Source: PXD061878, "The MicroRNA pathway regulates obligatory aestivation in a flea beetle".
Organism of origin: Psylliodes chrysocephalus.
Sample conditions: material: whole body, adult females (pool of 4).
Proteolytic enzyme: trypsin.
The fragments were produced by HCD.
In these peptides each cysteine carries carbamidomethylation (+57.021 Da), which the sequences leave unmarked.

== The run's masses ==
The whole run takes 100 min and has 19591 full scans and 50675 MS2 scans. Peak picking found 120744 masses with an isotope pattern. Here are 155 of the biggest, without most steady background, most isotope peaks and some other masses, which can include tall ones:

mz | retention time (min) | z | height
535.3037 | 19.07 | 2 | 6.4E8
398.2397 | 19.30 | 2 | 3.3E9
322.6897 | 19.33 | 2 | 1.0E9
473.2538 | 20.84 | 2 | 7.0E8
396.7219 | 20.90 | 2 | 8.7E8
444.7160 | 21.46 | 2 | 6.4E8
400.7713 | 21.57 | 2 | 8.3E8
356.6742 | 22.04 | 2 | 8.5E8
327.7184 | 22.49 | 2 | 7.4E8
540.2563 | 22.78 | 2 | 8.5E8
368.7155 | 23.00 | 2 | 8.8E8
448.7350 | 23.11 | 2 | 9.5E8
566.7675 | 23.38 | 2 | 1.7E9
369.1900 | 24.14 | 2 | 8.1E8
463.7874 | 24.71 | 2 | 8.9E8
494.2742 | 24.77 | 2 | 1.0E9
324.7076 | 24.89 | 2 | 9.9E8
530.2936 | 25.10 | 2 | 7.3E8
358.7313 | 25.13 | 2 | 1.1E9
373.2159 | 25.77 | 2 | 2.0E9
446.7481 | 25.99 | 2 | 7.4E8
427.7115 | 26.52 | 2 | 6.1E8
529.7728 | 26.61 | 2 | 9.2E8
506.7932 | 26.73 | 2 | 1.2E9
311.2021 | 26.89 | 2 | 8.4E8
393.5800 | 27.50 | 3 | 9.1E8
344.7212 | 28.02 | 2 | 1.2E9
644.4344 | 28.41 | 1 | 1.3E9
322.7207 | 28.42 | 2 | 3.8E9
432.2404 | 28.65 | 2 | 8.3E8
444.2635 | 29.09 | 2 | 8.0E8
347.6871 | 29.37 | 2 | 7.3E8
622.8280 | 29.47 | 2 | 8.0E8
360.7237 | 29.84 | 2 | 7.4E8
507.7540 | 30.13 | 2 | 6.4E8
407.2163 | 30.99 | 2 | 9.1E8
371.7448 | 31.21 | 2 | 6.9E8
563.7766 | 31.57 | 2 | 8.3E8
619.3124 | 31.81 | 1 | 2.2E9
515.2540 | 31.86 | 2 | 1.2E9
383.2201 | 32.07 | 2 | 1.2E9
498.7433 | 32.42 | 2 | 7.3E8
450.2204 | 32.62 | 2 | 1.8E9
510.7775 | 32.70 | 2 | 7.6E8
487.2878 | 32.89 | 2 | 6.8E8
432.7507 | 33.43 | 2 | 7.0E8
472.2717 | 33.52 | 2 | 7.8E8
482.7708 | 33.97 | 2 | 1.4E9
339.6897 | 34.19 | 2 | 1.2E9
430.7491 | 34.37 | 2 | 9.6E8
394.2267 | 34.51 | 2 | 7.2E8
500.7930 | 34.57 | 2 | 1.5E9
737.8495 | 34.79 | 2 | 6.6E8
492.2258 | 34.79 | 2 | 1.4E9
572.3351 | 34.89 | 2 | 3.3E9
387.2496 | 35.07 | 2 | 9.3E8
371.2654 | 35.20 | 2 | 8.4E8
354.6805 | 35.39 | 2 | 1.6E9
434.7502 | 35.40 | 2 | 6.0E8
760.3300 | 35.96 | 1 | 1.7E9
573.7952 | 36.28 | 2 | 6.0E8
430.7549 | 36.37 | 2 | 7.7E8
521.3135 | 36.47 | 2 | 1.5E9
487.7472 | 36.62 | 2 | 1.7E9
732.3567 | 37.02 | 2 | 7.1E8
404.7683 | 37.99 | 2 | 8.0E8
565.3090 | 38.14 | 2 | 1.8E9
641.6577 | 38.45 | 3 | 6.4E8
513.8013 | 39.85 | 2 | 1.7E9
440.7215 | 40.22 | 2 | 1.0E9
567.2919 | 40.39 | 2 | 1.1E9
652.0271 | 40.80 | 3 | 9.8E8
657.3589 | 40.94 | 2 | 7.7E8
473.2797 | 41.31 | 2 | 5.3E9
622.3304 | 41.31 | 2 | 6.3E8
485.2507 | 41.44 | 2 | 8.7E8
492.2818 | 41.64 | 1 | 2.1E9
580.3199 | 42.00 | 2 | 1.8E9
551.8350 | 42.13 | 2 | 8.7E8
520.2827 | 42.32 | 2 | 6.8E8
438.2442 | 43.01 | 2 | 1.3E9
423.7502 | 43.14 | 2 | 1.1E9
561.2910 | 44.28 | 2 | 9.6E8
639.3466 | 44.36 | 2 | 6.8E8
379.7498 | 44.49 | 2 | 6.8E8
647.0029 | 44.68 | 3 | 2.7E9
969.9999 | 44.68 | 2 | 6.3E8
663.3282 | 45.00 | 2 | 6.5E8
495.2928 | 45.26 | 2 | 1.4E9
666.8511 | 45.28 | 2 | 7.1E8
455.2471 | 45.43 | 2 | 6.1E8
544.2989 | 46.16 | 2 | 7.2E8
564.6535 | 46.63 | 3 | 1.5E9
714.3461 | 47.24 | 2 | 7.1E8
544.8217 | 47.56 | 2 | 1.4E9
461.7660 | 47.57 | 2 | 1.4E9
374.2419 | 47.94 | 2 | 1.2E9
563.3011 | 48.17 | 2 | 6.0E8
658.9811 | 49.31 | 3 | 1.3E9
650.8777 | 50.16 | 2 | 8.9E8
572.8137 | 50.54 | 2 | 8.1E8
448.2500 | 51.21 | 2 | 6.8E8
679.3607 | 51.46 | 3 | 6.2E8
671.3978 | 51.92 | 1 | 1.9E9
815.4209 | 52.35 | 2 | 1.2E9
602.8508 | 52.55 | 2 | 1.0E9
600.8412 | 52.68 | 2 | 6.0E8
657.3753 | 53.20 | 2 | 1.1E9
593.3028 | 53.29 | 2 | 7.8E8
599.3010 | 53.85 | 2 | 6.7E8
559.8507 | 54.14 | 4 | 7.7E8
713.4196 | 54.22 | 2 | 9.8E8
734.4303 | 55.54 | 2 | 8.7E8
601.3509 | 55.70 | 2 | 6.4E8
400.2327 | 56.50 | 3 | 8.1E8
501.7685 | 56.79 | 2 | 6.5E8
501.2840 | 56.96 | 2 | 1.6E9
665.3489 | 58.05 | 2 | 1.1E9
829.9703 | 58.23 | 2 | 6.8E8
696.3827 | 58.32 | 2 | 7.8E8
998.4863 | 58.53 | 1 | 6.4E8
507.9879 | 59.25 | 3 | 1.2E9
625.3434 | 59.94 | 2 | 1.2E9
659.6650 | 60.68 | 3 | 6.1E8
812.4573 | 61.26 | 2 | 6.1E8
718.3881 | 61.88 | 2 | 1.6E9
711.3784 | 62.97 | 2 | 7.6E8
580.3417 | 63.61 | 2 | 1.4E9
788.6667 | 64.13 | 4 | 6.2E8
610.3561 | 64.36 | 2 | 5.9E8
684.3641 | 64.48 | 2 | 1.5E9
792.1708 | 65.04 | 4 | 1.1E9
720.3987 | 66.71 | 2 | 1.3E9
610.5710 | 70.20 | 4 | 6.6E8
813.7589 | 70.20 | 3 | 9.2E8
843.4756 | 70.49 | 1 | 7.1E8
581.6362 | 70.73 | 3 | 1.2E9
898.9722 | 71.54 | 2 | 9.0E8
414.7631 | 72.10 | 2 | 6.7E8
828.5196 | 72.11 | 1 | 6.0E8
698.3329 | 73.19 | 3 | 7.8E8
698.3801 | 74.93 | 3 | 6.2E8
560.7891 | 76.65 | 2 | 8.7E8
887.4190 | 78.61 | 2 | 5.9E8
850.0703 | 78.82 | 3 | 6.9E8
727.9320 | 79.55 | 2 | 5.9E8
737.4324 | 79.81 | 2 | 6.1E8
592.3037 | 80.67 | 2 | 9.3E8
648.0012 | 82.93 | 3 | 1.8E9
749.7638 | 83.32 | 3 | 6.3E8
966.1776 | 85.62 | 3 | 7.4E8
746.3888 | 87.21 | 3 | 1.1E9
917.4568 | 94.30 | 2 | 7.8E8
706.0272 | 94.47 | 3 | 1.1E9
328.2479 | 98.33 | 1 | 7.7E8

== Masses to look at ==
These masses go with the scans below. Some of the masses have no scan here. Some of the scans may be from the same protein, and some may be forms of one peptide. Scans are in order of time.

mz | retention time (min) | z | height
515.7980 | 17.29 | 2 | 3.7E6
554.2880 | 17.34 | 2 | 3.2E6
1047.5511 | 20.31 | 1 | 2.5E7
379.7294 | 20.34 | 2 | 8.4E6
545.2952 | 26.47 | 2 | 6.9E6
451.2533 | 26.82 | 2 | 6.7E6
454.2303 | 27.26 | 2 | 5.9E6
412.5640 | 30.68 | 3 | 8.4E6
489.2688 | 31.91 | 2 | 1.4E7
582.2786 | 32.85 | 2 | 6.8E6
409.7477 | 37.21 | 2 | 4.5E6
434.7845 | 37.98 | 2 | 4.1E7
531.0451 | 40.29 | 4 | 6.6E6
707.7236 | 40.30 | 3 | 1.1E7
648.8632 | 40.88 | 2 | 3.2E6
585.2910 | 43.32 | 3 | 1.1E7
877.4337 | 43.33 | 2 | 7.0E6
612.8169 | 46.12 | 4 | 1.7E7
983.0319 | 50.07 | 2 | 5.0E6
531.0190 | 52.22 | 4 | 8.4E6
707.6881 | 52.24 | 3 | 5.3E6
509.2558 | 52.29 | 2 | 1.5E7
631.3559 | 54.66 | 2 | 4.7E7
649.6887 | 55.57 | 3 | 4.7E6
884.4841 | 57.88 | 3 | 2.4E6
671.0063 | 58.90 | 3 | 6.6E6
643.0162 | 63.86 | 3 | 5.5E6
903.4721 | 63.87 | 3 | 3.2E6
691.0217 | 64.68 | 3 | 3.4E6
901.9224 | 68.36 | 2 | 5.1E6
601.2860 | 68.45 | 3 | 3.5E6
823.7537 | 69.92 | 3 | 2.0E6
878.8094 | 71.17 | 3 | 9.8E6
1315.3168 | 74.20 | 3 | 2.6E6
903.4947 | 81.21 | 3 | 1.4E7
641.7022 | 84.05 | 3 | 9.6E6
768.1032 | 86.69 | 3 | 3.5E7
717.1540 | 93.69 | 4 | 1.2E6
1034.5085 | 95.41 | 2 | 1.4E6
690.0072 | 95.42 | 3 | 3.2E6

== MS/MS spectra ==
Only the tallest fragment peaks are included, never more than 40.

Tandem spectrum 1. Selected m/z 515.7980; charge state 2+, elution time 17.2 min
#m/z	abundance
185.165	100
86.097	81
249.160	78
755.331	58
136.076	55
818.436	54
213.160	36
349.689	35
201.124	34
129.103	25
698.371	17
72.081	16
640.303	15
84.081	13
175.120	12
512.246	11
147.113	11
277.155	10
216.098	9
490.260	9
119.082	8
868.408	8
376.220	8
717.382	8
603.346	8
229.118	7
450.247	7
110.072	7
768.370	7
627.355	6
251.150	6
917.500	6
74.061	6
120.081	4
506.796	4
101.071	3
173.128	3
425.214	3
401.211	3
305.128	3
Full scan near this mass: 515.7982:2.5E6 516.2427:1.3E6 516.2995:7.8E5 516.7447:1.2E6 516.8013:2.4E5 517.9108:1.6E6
Peak annotations:
147.113	y1
376.220	y3
490.260	y4
603.346	y5
717.382	y6
818.436	y7
917.500	y8
213.160	b2
129.103	y1-H2O
401.211	y7-NH3^2+
450.247	y8-H2O^2+
185.165	a2
506.796	precursor-H2O^2+
173.128	int VT-CO
201.124	int VT
216.098	int TN
72.081	Imm-V
74.061	Imm-T
84.081	Imm-K-NH3
86.097	Imm-L/I
101.071	Imm-Q
Candidate: IVTNINTQK
Est. probability: 0.99
Competing matches: none found

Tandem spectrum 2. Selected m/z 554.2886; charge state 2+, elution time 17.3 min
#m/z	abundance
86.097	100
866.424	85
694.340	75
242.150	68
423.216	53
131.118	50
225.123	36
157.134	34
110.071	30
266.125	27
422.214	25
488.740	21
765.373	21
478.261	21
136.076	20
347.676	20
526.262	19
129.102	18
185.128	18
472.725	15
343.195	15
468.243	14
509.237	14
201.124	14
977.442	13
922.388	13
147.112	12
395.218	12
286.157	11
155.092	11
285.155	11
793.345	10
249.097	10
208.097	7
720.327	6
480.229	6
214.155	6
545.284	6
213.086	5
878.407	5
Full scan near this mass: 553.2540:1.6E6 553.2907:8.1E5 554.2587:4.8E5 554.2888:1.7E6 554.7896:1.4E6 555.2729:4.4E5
Peak annotations:
147.112	y1
468.243	y4
694.340	y6
347.676	y6^2+
765.373	y7
866.424	y8
242.150	b2
343.195	b3
129.102	y1-H2O
977.442	y9-NH3
488.740	y9-H2O^2+
225.123	b2-NH3
214.155	a2
545.284	precursor-H2O^2+
86.097	Imm-L/I
136.076	Imm-Y
Candidate: LQTAPEGTYK
Est. probability: 0.90
Competing matches: none found

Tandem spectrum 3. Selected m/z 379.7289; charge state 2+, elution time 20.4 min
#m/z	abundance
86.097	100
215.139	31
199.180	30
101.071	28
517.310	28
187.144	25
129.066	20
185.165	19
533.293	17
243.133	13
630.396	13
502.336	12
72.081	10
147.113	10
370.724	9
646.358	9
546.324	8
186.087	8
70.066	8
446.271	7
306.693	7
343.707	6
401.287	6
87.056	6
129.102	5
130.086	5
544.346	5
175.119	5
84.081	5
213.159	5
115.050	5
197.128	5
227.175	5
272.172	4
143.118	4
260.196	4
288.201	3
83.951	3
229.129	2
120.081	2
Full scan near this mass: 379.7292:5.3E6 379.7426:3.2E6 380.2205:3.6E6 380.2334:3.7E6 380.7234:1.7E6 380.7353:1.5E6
Peak annotations:
175.119	y1
288.201	y2
401.287	y3
502.336	y4
630.396	y6
129.066	b2
186.087	b3
306.693	y6-H2O^2+
101.071	a2
370.724	precursor-H2O^2+
187.144	int TL-CO
197.128	int TL-H2O
199.180	int LL-CO
215.139	int TL
227.175	int LL
86.097	Imm-L/I
Candidate: GAGATLLR
Est. probability: 0.99
Competing matches: none found

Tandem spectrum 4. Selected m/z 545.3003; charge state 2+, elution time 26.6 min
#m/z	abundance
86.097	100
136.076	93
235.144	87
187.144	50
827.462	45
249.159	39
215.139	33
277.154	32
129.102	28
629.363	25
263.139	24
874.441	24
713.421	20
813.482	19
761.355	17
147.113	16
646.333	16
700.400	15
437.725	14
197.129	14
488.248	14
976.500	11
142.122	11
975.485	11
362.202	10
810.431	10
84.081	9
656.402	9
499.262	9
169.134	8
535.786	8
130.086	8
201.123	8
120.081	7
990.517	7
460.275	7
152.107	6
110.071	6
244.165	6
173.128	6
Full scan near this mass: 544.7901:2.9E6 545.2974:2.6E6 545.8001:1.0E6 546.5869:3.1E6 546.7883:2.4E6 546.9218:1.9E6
Peak annotations:
147.113	y1
460.275	y4
656.402	y6
713.421	y7
827.462	y8
990.517	y9
263.139	b2
129.102	y1-H2O
130.086	y1-NH3
810.431	y8-NH3
235.144	a2
84.081	Imm-K-NH3
136.076	Imm-Y
Candidate: VYNGPVDVVK
Est. probability: 0.99
Competing matches: none found
Likely co-fragmented peptide: LTLDFHTNK [z=2] - b2 215.139, y3 362.202, y4 499.262, y5 646.333, y6 761.355, y7 874.441, y8 975.485

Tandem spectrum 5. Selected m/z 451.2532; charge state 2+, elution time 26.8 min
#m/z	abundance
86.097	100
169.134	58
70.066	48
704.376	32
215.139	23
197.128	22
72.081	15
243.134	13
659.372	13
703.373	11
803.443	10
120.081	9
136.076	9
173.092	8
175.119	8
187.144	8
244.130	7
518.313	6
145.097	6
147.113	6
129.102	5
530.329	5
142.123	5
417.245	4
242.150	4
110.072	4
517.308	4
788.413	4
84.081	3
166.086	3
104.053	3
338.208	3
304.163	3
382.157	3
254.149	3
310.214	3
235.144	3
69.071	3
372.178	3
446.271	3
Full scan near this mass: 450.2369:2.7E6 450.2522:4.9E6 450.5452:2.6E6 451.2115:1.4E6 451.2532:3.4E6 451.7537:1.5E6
Peak annotations:
175.119	y1
304.163	y2
417.245	y3
530.329	y4
659.372	y5
788.413	y6
243.134	b2
372.178	b3
215.139	a2
86.097	Imm-L/I
Candidate: LEEILER
Est. probability: 0.99
Competing matches: none found

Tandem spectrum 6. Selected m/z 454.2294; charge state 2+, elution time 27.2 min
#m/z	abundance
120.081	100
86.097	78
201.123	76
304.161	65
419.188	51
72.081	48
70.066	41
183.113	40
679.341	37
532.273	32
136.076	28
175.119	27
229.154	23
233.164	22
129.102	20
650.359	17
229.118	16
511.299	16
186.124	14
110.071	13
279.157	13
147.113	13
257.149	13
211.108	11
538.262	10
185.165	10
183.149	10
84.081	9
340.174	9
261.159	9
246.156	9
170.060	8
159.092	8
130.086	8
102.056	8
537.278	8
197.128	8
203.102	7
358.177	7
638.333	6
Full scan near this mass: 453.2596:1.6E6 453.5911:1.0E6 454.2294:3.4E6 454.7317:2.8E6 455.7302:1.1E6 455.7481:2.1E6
Peak annotations:
175.119	y1
304.161	y2
419.188	y3
532.273	y4
679.341	y5
340.174	y5^2+
229.118	b2
211.108	b2-H2O
358.177	b3-H2O
102.056	a1
201.123	a2
233.164	int FL-CO
261.159	int FL
72.081	Imm-V
86.097	Imm-L/I
120.081	Imm-F
Candidate: EVFLDER
Est. probability: 0.98
Competing matches: none found

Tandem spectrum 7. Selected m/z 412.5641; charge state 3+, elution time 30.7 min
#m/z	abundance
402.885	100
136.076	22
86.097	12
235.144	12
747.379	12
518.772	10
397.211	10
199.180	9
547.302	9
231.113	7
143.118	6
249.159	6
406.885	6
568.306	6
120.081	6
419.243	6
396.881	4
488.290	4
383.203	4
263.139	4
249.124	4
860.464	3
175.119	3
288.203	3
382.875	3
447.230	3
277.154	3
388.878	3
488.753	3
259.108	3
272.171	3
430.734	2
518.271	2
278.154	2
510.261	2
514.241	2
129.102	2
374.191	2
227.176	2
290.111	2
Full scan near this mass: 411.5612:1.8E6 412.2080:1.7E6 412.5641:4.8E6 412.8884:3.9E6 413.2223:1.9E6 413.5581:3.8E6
Peak annotations:
518.271	y4
747.379	y7
374.191	y7^2+
860.464	y8
430.734	y8^2+
263.139	b2
129.102	y1-H2O
235.144	a2
406.885	precursor-NH3^3+
86.097	Imm-L/I
120.081	Imm-F
136.076	Imm-Y
Candidate: VYLIGTAHFSK
Est. probability: 0.90
Competing matches: none found

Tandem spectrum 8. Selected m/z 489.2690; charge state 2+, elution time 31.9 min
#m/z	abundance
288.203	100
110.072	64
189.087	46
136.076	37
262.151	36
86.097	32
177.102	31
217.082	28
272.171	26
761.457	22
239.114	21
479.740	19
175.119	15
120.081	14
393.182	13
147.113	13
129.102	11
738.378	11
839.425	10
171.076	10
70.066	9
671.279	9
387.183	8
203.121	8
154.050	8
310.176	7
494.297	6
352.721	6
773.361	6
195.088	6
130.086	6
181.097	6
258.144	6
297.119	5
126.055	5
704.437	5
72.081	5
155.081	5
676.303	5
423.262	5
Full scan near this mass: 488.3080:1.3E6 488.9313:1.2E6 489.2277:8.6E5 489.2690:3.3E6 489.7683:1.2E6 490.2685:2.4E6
Peak annotations:
147.113	y1
310.176	y2
423.262	y3
494.297	y4
704.437	y6
352.721	y6^2+
761.457	y7
217.082	b2
129.102	y1-H2O
130.086	y1-NH3
189.087	a2
70.066	Imm-P
86.097	Imm-L/I
136.076	Imm-Y
Candidate: SEGPLALYK
Est. probability: 0.99
Competing matches: none found

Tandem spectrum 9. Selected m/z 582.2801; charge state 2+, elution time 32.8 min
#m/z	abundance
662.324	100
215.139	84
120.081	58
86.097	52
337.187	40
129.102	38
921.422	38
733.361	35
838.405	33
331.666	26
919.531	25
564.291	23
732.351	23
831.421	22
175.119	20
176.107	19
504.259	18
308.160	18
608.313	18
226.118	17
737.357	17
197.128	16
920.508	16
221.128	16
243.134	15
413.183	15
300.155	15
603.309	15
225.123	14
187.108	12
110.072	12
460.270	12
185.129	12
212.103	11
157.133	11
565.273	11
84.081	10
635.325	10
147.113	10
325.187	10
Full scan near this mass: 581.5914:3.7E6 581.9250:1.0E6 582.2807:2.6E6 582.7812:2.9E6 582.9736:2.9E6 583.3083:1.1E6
Peak annotations:
175.119	y1
565.273	y5
662.324	y6
331.666	y6^2+
733.361	y7
921.422	y9
243.134	b2
300.155	b3
225.123	b2-H2O
413.183	b4-H2O
215.139	a2
212.103	int PGG
226.118	int APG
86.097	Imm-L/I
120.081	Imm-F
Candidate: EIGMAPGGEFR
Est. probability: 0.99
Competing matches: none found

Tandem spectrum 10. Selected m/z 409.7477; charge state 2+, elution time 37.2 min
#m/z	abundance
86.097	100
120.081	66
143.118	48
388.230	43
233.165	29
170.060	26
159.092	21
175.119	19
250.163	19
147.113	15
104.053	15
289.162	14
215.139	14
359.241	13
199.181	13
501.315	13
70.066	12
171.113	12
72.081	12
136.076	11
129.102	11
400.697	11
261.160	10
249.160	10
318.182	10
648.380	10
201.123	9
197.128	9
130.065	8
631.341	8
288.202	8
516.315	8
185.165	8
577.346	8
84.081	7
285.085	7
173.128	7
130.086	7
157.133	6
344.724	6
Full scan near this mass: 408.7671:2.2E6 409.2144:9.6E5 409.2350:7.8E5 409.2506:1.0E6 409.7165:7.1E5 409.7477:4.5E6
Peak annotations:
175.119	y1
288.202	y2
577.346	y5
648.380	y6
171.113	b2
143.118	a2
86.097	Imm-L/I
120.081	Imm-F
Candidate: GLAAAFIR
Est. probability: 0.50
Competing matches: something else (0.50)

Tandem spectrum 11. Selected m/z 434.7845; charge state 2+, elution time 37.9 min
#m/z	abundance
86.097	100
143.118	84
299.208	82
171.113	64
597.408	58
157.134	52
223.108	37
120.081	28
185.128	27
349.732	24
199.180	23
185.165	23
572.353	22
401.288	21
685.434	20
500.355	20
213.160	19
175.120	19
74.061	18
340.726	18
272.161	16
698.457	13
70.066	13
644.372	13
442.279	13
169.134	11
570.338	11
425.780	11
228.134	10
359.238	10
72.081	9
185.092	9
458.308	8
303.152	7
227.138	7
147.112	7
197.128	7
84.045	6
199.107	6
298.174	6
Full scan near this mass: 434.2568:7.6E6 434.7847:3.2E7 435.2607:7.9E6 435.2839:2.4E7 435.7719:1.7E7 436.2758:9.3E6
Peak annotations:
175.120	y1
401.288	y3
500.355	y4
597.408	y5
299.208	y5^2+
698.457	y6
349.732	y6^2+
171.113	b2
272.161	b3
340.726	y6-H2O^2+
143.118	a2
425.780	precursor-H2O^2+
169.134	int PV-CO
185.165	int VL-CO
197.128	int PV
199.107	int TP
213.160	int VL
298.174	int TPV
70.066	Imm-P
72.081	Imm-V
74.061	Imm-T
86.097	Imm-L/I
Candidate: GITPVLLR
Est. probability: 0.80
Competing matches: something else (0.20)

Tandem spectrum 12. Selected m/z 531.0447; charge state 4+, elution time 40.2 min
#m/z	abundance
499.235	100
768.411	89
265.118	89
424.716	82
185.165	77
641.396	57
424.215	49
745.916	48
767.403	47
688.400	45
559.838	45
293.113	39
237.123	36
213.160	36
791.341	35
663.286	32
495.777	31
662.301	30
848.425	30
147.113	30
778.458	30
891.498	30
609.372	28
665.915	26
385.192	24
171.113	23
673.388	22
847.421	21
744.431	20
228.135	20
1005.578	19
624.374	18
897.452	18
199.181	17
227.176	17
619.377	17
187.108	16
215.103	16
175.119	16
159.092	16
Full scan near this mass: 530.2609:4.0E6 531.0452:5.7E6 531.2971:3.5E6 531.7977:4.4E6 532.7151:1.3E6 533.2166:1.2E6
Peak annotations:
147.113	y1
641.396	y6
778.458	y7
1005.578	y9
559.838	y10^2+
609.372	y11^2+
665.915	y12^2+
385.192	b3
499.235	b4
662.301	b5
791.341	b6
624.374	y6-NH3
Candidate: RNNNYELVLNIHPGQIVK
Est. probability: 0.99
Competing matches: none found

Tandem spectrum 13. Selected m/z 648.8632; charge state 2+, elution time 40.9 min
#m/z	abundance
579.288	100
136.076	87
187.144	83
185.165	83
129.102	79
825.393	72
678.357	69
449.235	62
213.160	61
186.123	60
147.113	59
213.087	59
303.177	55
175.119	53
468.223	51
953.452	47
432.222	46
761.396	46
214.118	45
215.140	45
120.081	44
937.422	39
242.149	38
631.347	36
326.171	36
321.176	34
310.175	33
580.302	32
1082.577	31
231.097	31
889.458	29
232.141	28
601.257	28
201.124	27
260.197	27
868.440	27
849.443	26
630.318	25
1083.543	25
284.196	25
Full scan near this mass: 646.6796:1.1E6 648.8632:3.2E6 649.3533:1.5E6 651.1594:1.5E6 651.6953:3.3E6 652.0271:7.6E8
Peak annotations: -
Candidate: unknown

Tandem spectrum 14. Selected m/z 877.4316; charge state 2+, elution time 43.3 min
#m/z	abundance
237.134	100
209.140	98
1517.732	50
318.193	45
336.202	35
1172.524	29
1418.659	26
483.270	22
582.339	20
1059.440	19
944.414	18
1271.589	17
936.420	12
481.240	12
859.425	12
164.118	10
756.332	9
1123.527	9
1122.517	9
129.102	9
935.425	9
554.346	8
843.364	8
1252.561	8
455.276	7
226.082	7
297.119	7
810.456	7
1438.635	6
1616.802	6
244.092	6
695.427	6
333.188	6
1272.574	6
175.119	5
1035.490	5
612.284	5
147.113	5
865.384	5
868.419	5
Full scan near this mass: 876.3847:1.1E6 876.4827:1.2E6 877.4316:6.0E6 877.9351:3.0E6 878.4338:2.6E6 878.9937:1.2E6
Peak annotations:
147.113	y1
481.240	y4
612.284	y5
756.332	y7
843.364	y8
944.414	y9
1059.440	y10
1172.524	y11
1271.589	y12
1418.659	y13
1517.732	y14
1616.802	y15
237.134	b2
336.202	b3
483.270	b4
582.339	b5
695.427	b6
810.456	b7
129.102	y1-H2O
318.193	b3-H2O
209.140	a2
455.276	a4
554.346	a5
868.419	precursor-H2O^2+
Candidate: HVVFVLDTSGSMYGNK
Est. probability: 0.99
Competing matches: none found

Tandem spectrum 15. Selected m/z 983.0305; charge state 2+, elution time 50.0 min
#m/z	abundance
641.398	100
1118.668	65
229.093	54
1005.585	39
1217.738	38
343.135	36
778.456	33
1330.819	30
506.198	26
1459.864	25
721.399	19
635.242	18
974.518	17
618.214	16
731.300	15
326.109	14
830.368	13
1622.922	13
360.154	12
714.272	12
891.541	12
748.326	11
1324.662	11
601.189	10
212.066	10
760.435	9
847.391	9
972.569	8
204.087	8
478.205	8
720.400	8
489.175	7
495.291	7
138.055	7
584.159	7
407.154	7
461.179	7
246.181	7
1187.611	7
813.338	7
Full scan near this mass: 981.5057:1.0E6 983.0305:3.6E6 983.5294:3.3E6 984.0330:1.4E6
Compared with scan 12, this peptide measures about 156.10 Da lighter. Recurring here: that scan's y6, y7 and y9. Shifted by that mass: that scan's b3 to 229.093 (b2 here), b4 to 343.135 (b3 here), b5 to 506.198 (b4 here), b6 to 635.242 (b5 here).
Peak annotations:
246.181	y2
641.398	y6
778.456	y7
891.541	y8
1005.585	y9
1118.668	y10
1217.738	y11
1330.819	y12
1459.864	y13
1622.922	y14
229.093	b2
343.135	b3
506.198	b4
635.242	b5
748.326	b6
847.391	b7
1187.611	b10
1324.662	b11
212.066	b2-NH3
326.109	b3-NH3
489.175	b4-NH3
618.214	b5-NH3
731.300	b6-NH3
830.368	b7-NH3
478.205	a4
974.518	precursor-NH3^2+
407.154	int NYE
495.291	int PGQIV
Candidate: NNNYELVLNIHPGQIVK
Est. probability: 0.99
Competing matches: none found

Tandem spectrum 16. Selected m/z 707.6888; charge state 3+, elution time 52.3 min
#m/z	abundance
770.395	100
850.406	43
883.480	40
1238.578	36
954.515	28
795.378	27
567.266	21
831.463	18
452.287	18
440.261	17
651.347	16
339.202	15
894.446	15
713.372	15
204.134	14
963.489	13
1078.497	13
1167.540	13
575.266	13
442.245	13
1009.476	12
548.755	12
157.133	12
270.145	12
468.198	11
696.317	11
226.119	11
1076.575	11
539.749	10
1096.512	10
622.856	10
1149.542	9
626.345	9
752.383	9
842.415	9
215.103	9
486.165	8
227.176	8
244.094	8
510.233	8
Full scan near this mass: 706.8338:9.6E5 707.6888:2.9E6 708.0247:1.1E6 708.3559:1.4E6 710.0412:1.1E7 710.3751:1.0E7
Peak annotations:
204.134	y2
440.261	y4
626.345	y5
713.372	y6
770.395	y7
883.480	y8
442.245	y8^2+
954.515	y9
510.233	b5
696.317	b6
795.378	b7
894.446	b8
1009.476	b9
1096.512	b10
548.755	b10^2+
1167.540	b11
1238.578	b12
752.383	y7-H2O
1078.497	b10-H2O
539.749	b10-H2O^2+
1149.542	b11-H2O
575.266	b11-H2O^2+
215.103	int VD
468.198	int GSWH
Candidate: GISDHWVVDSAAIGSWHVGK
Est. probability: 0.99
Competing matches: none found

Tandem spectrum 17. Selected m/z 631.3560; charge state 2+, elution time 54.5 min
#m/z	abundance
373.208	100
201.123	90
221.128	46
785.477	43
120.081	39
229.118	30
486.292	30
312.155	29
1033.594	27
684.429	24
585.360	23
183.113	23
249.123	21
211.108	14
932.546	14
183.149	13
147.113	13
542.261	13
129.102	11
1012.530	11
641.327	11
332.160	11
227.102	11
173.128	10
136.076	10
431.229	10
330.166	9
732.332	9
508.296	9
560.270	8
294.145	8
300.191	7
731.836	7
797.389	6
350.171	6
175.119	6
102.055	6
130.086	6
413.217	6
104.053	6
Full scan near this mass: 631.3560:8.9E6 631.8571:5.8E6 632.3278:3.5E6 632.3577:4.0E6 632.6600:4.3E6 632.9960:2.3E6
Peak annotations:
147.113	y1
373.208	y3
486.292	y4
585.360	y5
684.429	y6
785.477	y7
932.546	y8
1033.594	y9
229.118	b2
330.166	b3
129.102	y1-H2O
130.086	y1-NH3
508.296	y9-H2O^2+
211.108	b2-H2O
312.155	b3-H2O
560.270	b5-H2O
102.055	a1
201.123	a2
221.128	int TF-CO
227.102	int PE
249.123	int TF
300.191	int TVV
332.160	int TFT-H2O
350.171	int TFT
120.081	Imm-F
Candidate: EVTFTVVLPEK
Est. probability: 0.99
Competing matches: none found

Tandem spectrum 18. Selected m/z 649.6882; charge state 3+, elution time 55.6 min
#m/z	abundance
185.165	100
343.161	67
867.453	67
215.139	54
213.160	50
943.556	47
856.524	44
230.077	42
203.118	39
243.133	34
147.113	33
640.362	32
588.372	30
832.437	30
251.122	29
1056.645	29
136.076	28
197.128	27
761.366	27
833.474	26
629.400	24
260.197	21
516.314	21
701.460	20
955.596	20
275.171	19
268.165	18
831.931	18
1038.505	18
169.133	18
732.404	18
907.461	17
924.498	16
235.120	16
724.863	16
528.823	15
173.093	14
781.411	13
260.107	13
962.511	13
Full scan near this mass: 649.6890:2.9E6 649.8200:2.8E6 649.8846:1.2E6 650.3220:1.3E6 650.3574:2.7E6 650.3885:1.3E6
Peak annotations:
147.113	y1
260.197	y2
833.474	y7
962.511	y8
724.863	y12^2+
781.411	y13^2+
831.931	y14^2+
867.453	y15^2+
213.160	b2
185.165	a2
343.161	int IDN
832.437	y14^2+ isotope
Candidate: VLATIDNEKEPFESLLK isolated at M+1
Est. probability: 0.99
Competing matches: none found

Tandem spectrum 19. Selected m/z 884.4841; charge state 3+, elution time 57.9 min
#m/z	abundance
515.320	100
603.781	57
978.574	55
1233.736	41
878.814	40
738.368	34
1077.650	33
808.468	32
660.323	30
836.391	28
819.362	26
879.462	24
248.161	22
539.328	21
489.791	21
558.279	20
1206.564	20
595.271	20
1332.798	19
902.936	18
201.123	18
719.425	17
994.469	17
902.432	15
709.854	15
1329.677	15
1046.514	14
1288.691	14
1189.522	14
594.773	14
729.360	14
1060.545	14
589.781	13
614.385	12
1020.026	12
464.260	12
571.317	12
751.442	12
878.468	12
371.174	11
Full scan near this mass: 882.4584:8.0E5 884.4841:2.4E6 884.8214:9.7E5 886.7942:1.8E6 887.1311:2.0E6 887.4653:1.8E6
Peak annotations:
248.161	y2
515.320	y5
614.385	y6
751.442	y7
808.468	y8
978.574	y10
489.791	y10^2+
1077.650	y11
539.328	y11^2+
1233.736	y13
1332.798	y14
836.391	b8
1046.514	b10
1206.564	b11
603.781	b11^2+
660.323	b12^2+
709.854	b13^2+
738.368	b14^2+
201.123	y4-NH3^2+
819.362	b8-NH3
1189.522	b11-NH3
594.773	b11-H2O^2+
595.271	b11-NH3^2+
729.360	b14-H2O^2+
1060.545	b21-NH3^2+
878.468	precursor-H2O^3+
878.814	precursor-NH3^3+
371.174	int PIC
Candidate: QALEGHAEPICIVGVVGIGHVPGITK
Est. probability: 0.99
Competing matches: none found

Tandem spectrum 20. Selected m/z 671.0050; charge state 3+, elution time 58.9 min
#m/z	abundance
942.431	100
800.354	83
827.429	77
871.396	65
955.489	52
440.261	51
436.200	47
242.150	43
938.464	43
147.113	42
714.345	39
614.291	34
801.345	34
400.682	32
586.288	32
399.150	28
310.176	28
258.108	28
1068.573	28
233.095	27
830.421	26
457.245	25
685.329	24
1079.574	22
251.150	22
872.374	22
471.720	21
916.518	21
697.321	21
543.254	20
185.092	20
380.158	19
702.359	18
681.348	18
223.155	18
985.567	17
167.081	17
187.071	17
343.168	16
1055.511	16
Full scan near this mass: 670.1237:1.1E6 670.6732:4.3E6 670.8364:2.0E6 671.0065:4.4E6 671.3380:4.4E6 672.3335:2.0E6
Peak annotations:
147.113	y1
310.176	y2
457.245	y3
586.288	y4
714.345	y5
827.429	y6
955.489	y7
1068.573	y8
251.150	b2
543.254	b4
614.291	b5
685.329	b6
343.168	b6^2+
800.354	b7
400.682	b7^2+
871.396	b8
436.200	b8^2+
942.431	b9
471.720	b9^2+
1055.511	b10
697.321	y5-NH3
938.464	y7-NH3
223.155	a2
187.071	int AD
242.150	int LQ
258.108	int QE
Candidate: HIYEAADAALQLQEFYK isolated at M+1
Est. probability: 0.99
Competing matches: none found

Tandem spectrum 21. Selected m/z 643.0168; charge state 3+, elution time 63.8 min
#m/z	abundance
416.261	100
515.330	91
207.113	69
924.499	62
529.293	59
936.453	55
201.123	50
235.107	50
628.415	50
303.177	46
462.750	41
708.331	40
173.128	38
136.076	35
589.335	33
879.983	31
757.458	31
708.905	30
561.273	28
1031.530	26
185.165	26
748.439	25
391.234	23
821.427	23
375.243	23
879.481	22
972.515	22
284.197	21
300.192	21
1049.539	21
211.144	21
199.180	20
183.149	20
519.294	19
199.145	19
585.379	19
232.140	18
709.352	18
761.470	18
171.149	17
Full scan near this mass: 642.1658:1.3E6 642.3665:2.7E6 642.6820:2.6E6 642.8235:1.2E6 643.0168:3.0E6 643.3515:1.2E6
Peak annotations:
232.140	y2
303.177	y3
416.261	y4
515.330	y5
628.415	y6
757.458	y7
1031.530	y10
375.243	b3
585.379	b5
748.439	b6
211.144	b2-NH3
284.197	int VLA
136.076	Imm-Y
Candidate: KVFPIYFGGCELVLAGR isolated at M+1
Est. probability: 0.99
Competing matches: none found

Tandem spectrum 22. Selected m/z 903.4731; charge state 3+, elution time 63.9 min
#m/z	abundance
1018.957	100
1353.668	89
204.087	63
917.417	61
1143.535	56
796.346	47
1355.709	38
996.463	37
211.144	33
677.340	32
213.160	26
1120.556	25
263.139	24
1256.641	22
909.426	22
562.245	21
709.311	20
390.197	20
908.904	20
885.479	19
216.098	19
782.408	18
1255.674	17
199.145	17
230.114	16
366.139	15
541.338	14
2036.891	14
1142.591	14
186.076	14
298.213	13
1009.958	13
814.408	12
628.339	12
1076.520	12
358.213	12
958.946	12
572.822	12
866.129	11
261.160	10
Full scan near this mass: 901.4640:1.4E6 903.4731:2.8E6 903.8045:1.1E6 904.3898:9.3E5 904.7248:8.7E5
Peak annotations:
390.197	y4
562.245	y6
709.311	y7
796.346	y8
909.426	y9
996.463	y10
1143.535	y11
1256.641	y12
1353.668	y13
677.340	y13^2+
213.160	b2
541.338	b5
1255.674	b11
628.339	b11^2+
211.144	int PI
216.098	int TN
230.114	int TQ
261.160	int IF
358.213	int PIF
Candidate: IVTNINTQKDQVPIFSLSFGDGADK isolated at M+1
Est. probability: 0.95
Competing matches: none found

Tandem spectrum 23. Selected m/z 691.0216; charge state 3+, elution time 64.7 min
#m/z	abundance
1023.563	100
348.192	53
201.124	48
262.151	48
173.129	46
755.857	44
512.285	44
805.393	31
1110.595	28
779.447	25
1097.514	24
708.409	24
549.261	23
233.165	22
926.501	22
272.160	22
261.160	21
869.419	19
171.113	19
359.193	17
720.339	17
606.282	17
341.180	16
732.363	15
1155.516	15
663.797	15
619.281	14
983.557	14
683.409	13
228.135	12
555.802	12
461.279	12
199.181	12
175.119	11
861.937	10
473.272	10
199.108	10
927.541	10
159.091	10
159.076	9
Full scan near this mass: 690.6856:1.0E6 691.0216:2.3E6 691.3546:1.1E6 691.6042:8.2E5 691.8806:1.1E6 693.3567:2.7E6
Peak annotations:
175.119	y1
262.151	y2
619.281	y5
732.363	y6
869.419	y7
1097.514	y9
549.261	y9^2+
606.282	y10^2+
663.797	y11^2+
720.339	y12^2+
755.857	y13^2+
805.393	y14^2+
861.937	y15^2+
201.124	b2
348.192	b3
461.279	b4
173.129	a2
171.113	int VA
233.165	int LF-CO
261.160	int LF
Candidate: SLFLVALDNPMHIQNDSR isolated at M+1
Est. probability: 0.99
Competing matches: none found

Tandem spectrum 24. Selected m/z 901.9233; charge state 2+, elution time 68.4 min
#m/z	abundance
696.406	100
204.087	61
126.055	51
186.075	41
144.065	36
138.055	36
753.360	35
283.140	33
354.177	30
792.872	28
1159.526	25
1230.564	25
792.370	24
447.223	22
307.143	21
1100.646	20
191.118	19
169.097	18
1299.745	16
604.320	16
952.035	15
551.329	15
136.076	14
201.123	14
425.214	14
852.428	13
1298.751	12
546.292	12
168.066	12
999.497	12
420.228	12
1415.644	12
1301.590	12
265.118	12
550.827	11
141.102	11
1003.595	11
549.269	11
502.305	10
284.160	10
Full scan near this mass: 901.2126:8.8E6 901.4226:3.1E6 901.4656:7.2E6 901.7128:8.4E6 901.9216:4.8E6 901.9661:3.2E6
Peak annotations:
307.143	y2
420.228	y3
549.269	y4
753.360	y6
852.428	y7
999.497	y8
1159.526	y9
1230.564	y10
1301.590	y11
1415.644	y12
792.370	y14^2+
191.118	a2
283.140	int PAN
354.177	int PANA
425.214	int PANAA
447.223	int GFEL
792.872	y14^2+ isotope
Candidate: AFPANAACFVGFELCK isolated at M+1
Est. probability: 0.99
Competing matches: none found

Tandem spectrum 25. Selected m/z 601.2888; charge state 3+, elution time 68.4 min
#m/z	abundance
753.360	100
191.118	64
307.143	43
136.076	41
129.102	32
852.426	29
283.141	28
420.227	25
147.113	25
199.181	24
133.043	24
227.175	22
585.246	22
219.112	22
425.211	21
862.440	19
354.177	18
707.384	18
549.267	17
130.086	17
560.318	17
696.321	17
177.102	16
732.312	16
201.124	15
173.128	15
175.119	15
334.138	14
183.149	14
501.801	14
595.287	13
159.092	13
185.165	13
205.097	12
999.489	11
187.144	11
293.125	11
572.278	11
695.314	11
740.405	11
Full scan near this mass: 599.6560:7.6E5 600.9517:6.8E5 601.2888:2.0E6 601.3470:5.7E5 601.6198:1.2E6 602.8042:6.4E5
Peak annotations:
147.113	y1
307.143	y2
420.227	y3
549.267	y4
753.360	y6
852.426	y7
999.489	y8
219.112	b2
572.278	b6
129.102	y1-H2O
130.086	y1-NH3
191.118	a2
595.287	precursor-H2O^3+
177.102	int GF-CO
205.097	int GF
283.141	int PAN
334.138	int GFE
354.177	int PANA
425.211	int PANAA
585.246	int PANAAC
133.043	Imm-C(cam)
Candidate: AFPANAACFVGFELCK
Est. probability: 0.90
Competing matches: none found

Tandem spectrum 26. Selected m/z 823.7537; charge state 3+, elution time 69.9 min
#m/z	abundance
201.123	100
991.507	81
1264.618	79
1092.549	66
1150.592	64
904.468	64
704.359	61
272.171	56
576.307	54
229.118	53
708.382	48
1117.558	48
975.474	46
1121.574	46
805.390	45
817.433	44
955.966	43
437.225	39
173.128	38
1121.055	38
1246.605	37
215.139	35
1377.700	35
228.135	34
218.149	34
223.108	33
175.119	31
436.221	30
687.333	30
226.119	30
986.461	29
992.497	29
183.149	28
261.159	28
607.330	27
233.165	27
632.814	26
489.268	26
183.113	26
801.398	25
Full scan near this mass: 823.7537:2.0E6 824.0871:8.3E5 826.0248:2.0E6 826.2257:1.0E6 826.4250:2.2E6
Peak annotations:
218.149	y2
576.307	y6
704.359	y7
817.433	y8
904.468	y9
991.507	y10
1092.549	y11
1121.055	y20^2+
229.118	b2
489.268	b4
1117.558	b9
1264.618	b10
632.814	b10^2+
1377.700	b11
687.333	y7-NH3
436.221	b7-H2O^2+
986.461	b8-H2O
1246.605	b10-H2O
201.123	a2
215.139	int LT
233.165	int FL-CO
261.159	int FL
Candidate: EVFLDERDIFLTSSLQSAAEAK
Est. probability: 0.99
Competing matches: none found

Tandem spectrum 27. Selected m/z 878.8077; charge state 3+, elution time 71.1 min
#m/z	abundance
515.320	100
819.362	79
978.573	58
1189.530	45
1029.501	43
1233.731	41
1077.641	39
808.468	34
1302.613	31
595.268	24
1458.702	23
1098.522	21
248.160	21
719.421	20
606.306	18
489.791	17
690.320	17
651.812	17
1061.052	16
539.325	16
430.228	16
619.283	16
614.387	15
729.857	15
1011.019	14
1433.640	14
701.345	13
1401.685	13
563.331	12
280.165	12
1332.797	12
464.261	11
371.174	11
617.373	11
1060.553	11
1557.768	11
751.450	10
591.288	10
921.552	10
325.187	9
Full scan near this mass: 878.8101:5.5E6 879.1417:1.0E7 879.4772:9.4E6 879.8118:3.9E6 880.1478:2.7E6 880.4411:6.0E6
Relative to scan 19, the neutral mass is about 17.03 Da lighter. The peaks in common include that scan's y7, y8, y10, y10^2+, y11, y11^2+, y13 and y14. Shifted by that mass, divided by the ion's charge: scan 19's b8 to 819.362, b10 to 1029.501, b11 to 1189.530, b11^2+ to 595.268, b12^2+ to 651.812.
Peak annotations:
248.160	y2
515.320	y5
614.387	y6
751.450	y7
808.468	y8
921.552	y9
978.573	y10
489.791	y10^2+
1077.641	y11
539.325	y11^2+
1233.731	y13
617.373	y13^2+
1332.797	y14
619.283	b6
690.320	b7
819.362	b8
1029.501	b10
1189.530	b11
595.268	b11^2+
1302.613	b12
651.812	b12^2+
1401.685	b13
701.345	b13^2+
1458.702	b14
729.857	b14^2+
1557.768	b15
1011.019	b20^2+
1060.553	b21^2+
591.288	a6
371.174	int PIC
1061.052	b21^2+ isotope
Candidate: [Gln->pyro-Glu]-QALEGHAEPICIVGVVGIGHVPGITK
Est. probability: 0.99
Competing matches: none found

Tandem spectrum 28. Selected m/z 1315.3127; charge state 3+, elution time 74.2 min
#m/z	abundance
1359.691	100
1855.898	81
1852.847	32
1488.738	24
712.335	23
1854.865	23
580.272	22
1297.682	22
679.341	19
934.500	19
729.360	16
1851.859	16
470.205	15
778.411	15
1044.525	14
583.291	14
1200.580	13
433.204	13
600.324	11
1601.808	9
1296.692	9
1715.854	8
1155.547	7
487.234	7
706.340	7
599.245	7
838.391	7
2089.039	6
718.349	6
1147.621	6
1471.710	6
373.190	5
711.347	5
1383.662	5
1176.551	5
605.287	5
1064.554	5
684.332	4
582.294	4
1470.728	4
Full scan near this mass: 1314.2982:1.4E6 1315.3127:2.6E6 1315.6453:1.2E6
Peak annotations: -
Candidate: unknown

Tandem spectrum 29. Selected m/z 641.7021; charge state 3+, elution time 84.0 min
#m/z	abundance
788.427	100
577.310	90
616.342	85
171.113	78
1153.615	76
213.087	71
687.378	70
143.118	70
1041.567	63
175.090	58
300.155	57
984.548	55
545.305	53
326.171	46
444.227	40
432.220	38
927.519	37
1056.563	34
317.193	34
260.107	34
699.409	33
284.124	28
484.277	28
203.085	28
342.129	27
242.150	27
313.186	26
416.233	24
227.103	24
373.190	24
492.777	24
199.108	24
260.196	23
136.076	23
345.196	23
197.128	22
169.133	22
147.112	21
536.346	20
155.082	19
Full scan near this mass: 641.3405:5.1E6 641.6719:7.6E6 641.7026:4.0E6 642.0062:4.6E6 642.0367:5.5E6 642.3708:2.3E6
Peak annotations:
317.193	y3
432.220	y4
545.305	y5
616.342	y6
687.378	y7
788.427	y8
984.548	y10
492.777	y10^2+
1041.567	y11
171.113	b2
300.155	b3
484.277	b5
143.118	a2
155.082	int GP
169.133	int PV-CO
197.128	int PV
Candidate: GLEIALATLGPVTAAIDAAR
Est. probability: 0.99
Competing matches: none found

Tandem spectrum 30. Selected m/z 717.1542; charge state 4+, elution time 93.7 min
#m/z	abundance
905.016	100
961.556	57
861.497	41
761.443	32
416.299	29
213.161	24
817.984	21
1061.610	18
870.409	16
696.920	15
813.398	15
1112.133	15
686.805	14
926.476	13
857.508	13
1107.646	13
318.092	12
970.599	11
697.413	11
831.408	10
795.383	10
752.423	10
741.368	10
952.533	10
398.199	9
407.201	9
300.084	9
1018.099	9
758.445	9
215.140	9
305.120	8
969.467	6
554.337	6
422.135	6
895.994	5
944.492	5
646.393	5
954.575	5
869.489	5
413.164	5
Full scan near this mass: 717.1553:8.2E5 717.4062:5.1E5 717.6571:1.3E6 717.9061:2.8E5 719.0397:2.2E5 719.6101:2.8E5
Peak annotations:
416.299	y3
758.445	y6
857.508	y7
970.599	y8
1107.646	y9
554.337	y9^2+
646.393	y11^2+
696.920	y12^2+
761.443	y13^2+
817.984	y14^2+
861.497	y15^2+
905.016	y16^2+
961.556	y17^2+
1018.099	y18^2+
1061.610	y19^2+
1112.133	y20^2+
213.161	b2
831.408	b8
944.492	b9
752.423	y13-H2O^2+
895.994	y16-H2O^2+
813.398	b8-H2O
926.476	b9-H2O
215.140	int LT
300.084	int DDS-H2O
318.092	int DDS
Candidate: LVDDSLTSILSSLETALHLVNLDLRK
Est. probability: 0.99
Competing matches: none found

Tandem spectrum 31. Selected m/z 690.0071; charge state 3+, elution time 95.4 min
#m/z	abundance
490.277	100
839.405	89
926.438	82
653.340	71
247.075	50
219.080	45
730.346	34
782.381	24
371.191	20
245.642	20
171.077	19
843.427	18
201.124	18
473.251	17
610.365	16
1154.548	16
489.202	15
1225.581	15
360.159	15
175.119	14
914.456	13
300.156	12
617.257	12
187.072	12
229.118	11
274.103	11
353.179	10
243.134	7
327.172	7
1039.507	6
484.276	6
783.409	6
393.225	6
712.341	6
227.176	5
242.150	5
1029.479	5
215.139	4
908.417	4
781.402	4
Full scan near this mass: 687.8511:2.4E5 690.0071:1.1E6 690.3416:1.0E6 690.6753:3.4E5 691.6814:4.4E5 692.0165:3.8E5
Peak annotations:
175.119	y1
393.225	y3
490.277	y4
245.642	y4^2+
653.340	y5
327.172	y5^2+
782.381	y6
839.405	y7
926.438	y8
1154.548	y10
1225.581	y11
247.075	b2
360.159	b3
489.202	b4
617.257	b5
730.346	b6
843.427	b7
914.456	b8
473.251	y4-NH3
908.417	y8-H2O
781.402	y14-H2O^2+
712.341	b6-H2O
219.080	a2
187.072	int AD
201.124	int LS
215.139	int LE-CO
227.176	int LL
229.118	int DL
242.150	int QL
243.134	int LE
274.103	int SGE
300.156	int LAD
353.179	int LEQ-H2O
371.191	int LEQ
484.276	int LEQL
Candidate: DMLEQLLADLSGEYPAFR
Est. probability: 0.99
Competing matches: none found

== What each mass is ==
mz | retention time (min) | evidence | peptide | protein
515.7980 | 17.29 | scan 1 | IVTNINTQK | Inter-alpha-trypsin inhibitor heavy chain H4-like (A0A9P0D959)
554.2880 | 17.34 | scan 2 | LQTAPEGTYK | Congested-like trachea protein (A0A9P0GB69)
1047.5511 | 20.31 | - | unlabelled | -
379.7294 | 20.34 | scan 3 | GAGATLLR | Congested-like trachea protein (A0A9P0GB69)
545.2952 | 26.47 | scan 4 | VYNGPVDVVK | Congested-like trachea protein (A0A9P0GB69)
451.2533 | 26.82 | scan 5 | LEEILER | Uncharacterized protein (A0A9P0CVT3)
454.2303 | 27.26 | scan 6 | EVFLDER | TraB domain-containing protein (A0A9P0CMU8)
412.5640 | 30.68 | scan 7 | VYLIGTAHFSK | TraB domain-containing protein (A0A9P0CMU8)
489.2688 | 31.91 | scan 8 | SEGPLALYK | Congested-like trachea protein (A0A9P0GB69)
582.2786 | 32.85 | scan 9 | EIGMAPGGEFR | TraB domain-containing protein (A0A9P0CMU8)
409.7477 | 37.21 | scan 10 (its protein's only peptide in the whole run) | GLAAAFIR (uncertain) | E3 ubiquitin-protein ligase (A0A9P0DBU2), if the peptide is right (rests on one peptide)
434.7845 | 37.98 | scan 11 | GITPVLLR (uncertain) | Congested-like trachea protein (A0A9P0GB69), if the peptide is right
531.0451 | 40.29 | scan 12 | RNNNYELVLNIHPGQIVK | Inter-alpha-trypsin inhibitor heavy chain H4-like (A0A9P0D959)
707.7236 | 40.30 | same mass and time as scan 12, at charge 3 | RNNNYELVLNIHPGQIVK | Inter-alpha-trypsin inhibitor heavy chain H4-like (A0A9P0D959)
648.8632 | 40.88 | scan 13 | unlabelled | -
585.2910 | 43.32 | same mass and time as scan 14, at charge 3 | HVVFVLDTSGSMYGNK | Inter-alpha-trypsin inhibitor heavy chain H4-like (A0A9P0D959)
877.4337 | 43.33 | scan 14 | HVVFVLDTSGSMYGNK | Inter-alpha-trypsin inhibitor heavy chain H4-like (A0A9P0D959)
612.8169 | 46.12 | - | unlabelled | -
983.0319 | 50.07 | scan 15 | NNNYELVLNIHPGQIVK | Inter-alpha-trypsin inhibitor heavy chain H4-like (A0A9P0D959)
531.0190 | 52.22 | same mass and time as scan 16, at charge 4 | GISDHWVVDSAAIGSWHVGK | Low molecular weight phosphotyrosine protein phosphatase (A0A9P0D163)
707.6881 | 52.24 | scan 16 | GISDHWVVDSAAIGSWHVGK | Low molecular weight phosphotyrosine protein phosphatase (A0A9P0D163)
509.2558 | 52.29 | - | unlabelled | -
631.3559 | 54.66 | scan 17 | EVTFTVVLPEK | Inter-alpha-trypsin inhibitor heavy chain H4-like (A0A9P0D959)
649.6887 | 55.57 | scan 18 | VLATIDNEKEPFESLLK isolated at M+1 | Inter-alpha-trypsin inhibitor heavy chain H4-like (A0A9P0D959)
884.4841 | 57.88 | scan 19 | QALEGHAEPICIVGVVGIGHVPGITK | TraB domain-containing protein (A0A9P0CMU8)
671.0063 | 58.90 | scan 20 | HIYEAADAALQLQEFYK isolated at M+1 | Inter-alpha-trypsin inhibitor heavy chain H4-like (A0A9P0D959)
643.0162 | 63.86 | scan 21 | KVFPIYFGGCELVLAGR isolated at M+1 | Inter-alpha-trypsin inhibitor heavy chain H4-like (A0A9P0D959)
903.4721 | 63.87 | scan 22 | IVTNINTQKDQVPIFSLSFGDGADK isolated at M+1 | Inter-alpha-trypsin inhibitor heavy chain H4-like (A0A9P0D959)
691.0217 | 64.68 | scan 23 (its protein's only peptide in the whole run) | SLFLVALDNPMHIQNDSR isolated at M+1 | Choline/carnitine acyltransferase domain-containing protein (A0A9P0CZJ6) (rests on one peptide)
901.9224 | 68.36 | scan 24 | AFPANAACFVGFELCK isolated at M+1 | Congested-like trachea protein (A0A9P0GB69)
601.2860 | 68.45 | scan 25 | AFPANAACFVGFELCK | Congested-like trachea protein (A0A9P0GB69)
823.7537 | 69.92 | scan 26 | EVFLDERDIFLTSSLQSAAEAK | TraB domain-containing protein (A0A9P0CMU8)
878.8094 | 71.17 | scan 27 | [Gln->pyro-Glu]-QALEGHAEPICIVGVVGIGHVPGITK | TraB domain-containing protein (A0A9P0CMU8)
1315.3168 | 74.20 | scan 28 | unlabelled | -
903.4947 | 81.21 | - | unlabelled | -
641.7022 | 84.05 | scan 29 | GLEIALATLGPVTAAIDAAR | Uncharacterized protein (A0A9P0CVT3)
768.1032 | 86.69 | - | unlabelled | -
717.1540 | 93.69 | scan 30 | LVDDSLTSILSSLETALHLVNLDLRK | Inter-alpha-trypsin inhibitor heavy chain H4-like (A0A9P0D959)
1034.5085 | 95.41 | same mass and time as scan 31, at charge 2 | DMLEQLLADLSGEYPAFR | TraB domain-containing protein (A0A9P0CMU8)
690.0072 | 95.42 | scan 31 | DMLEQLLADLSGEYPAFR | TraB domain-containing protein (A0A9P0CMU8)

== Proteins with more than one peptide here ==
- Scans 1, 12, 14, 15, 17, 18, 20, 21, 22 and 30: 10 peptides of Inter-alpha-trypsin inhibitor heavy chain H4-like (PSYICH_LOCUS14615, A0A9P0D959). These scans cover residues 109-119, 196-213, 328-343, 384-400, 424-449, 482-506, 522-538 and 562-578 of its 881 residues.
- Scans 2, 3, 4, 8, 24 and 25: 5 peptides of Congested-like trachea protein (PSYICH_LOCUS4585, A0A9P0GB69). These scans cover residues 145-154, 168-175, 232-241, 254-262 and 271-286 of its 311 residues. Scan 11 may belong here too.
- Scans 5 and 29: 2 peptides of Uncharacterized protein (PSYICH_LOCUS7615, A0A9P0CVT3). These scans cover residues 256-262 and 477-496 of its 575 residues.
- Scans 6, 7, 9, 19, 26, 27 and 31: 6 peptides of TraB domain-containing protein (PSYICH_LOCUS5698, A0A9P0CMU8). These scans cover residues 75-85, 162-172, 235-274 and 277-302 of its 380 residues.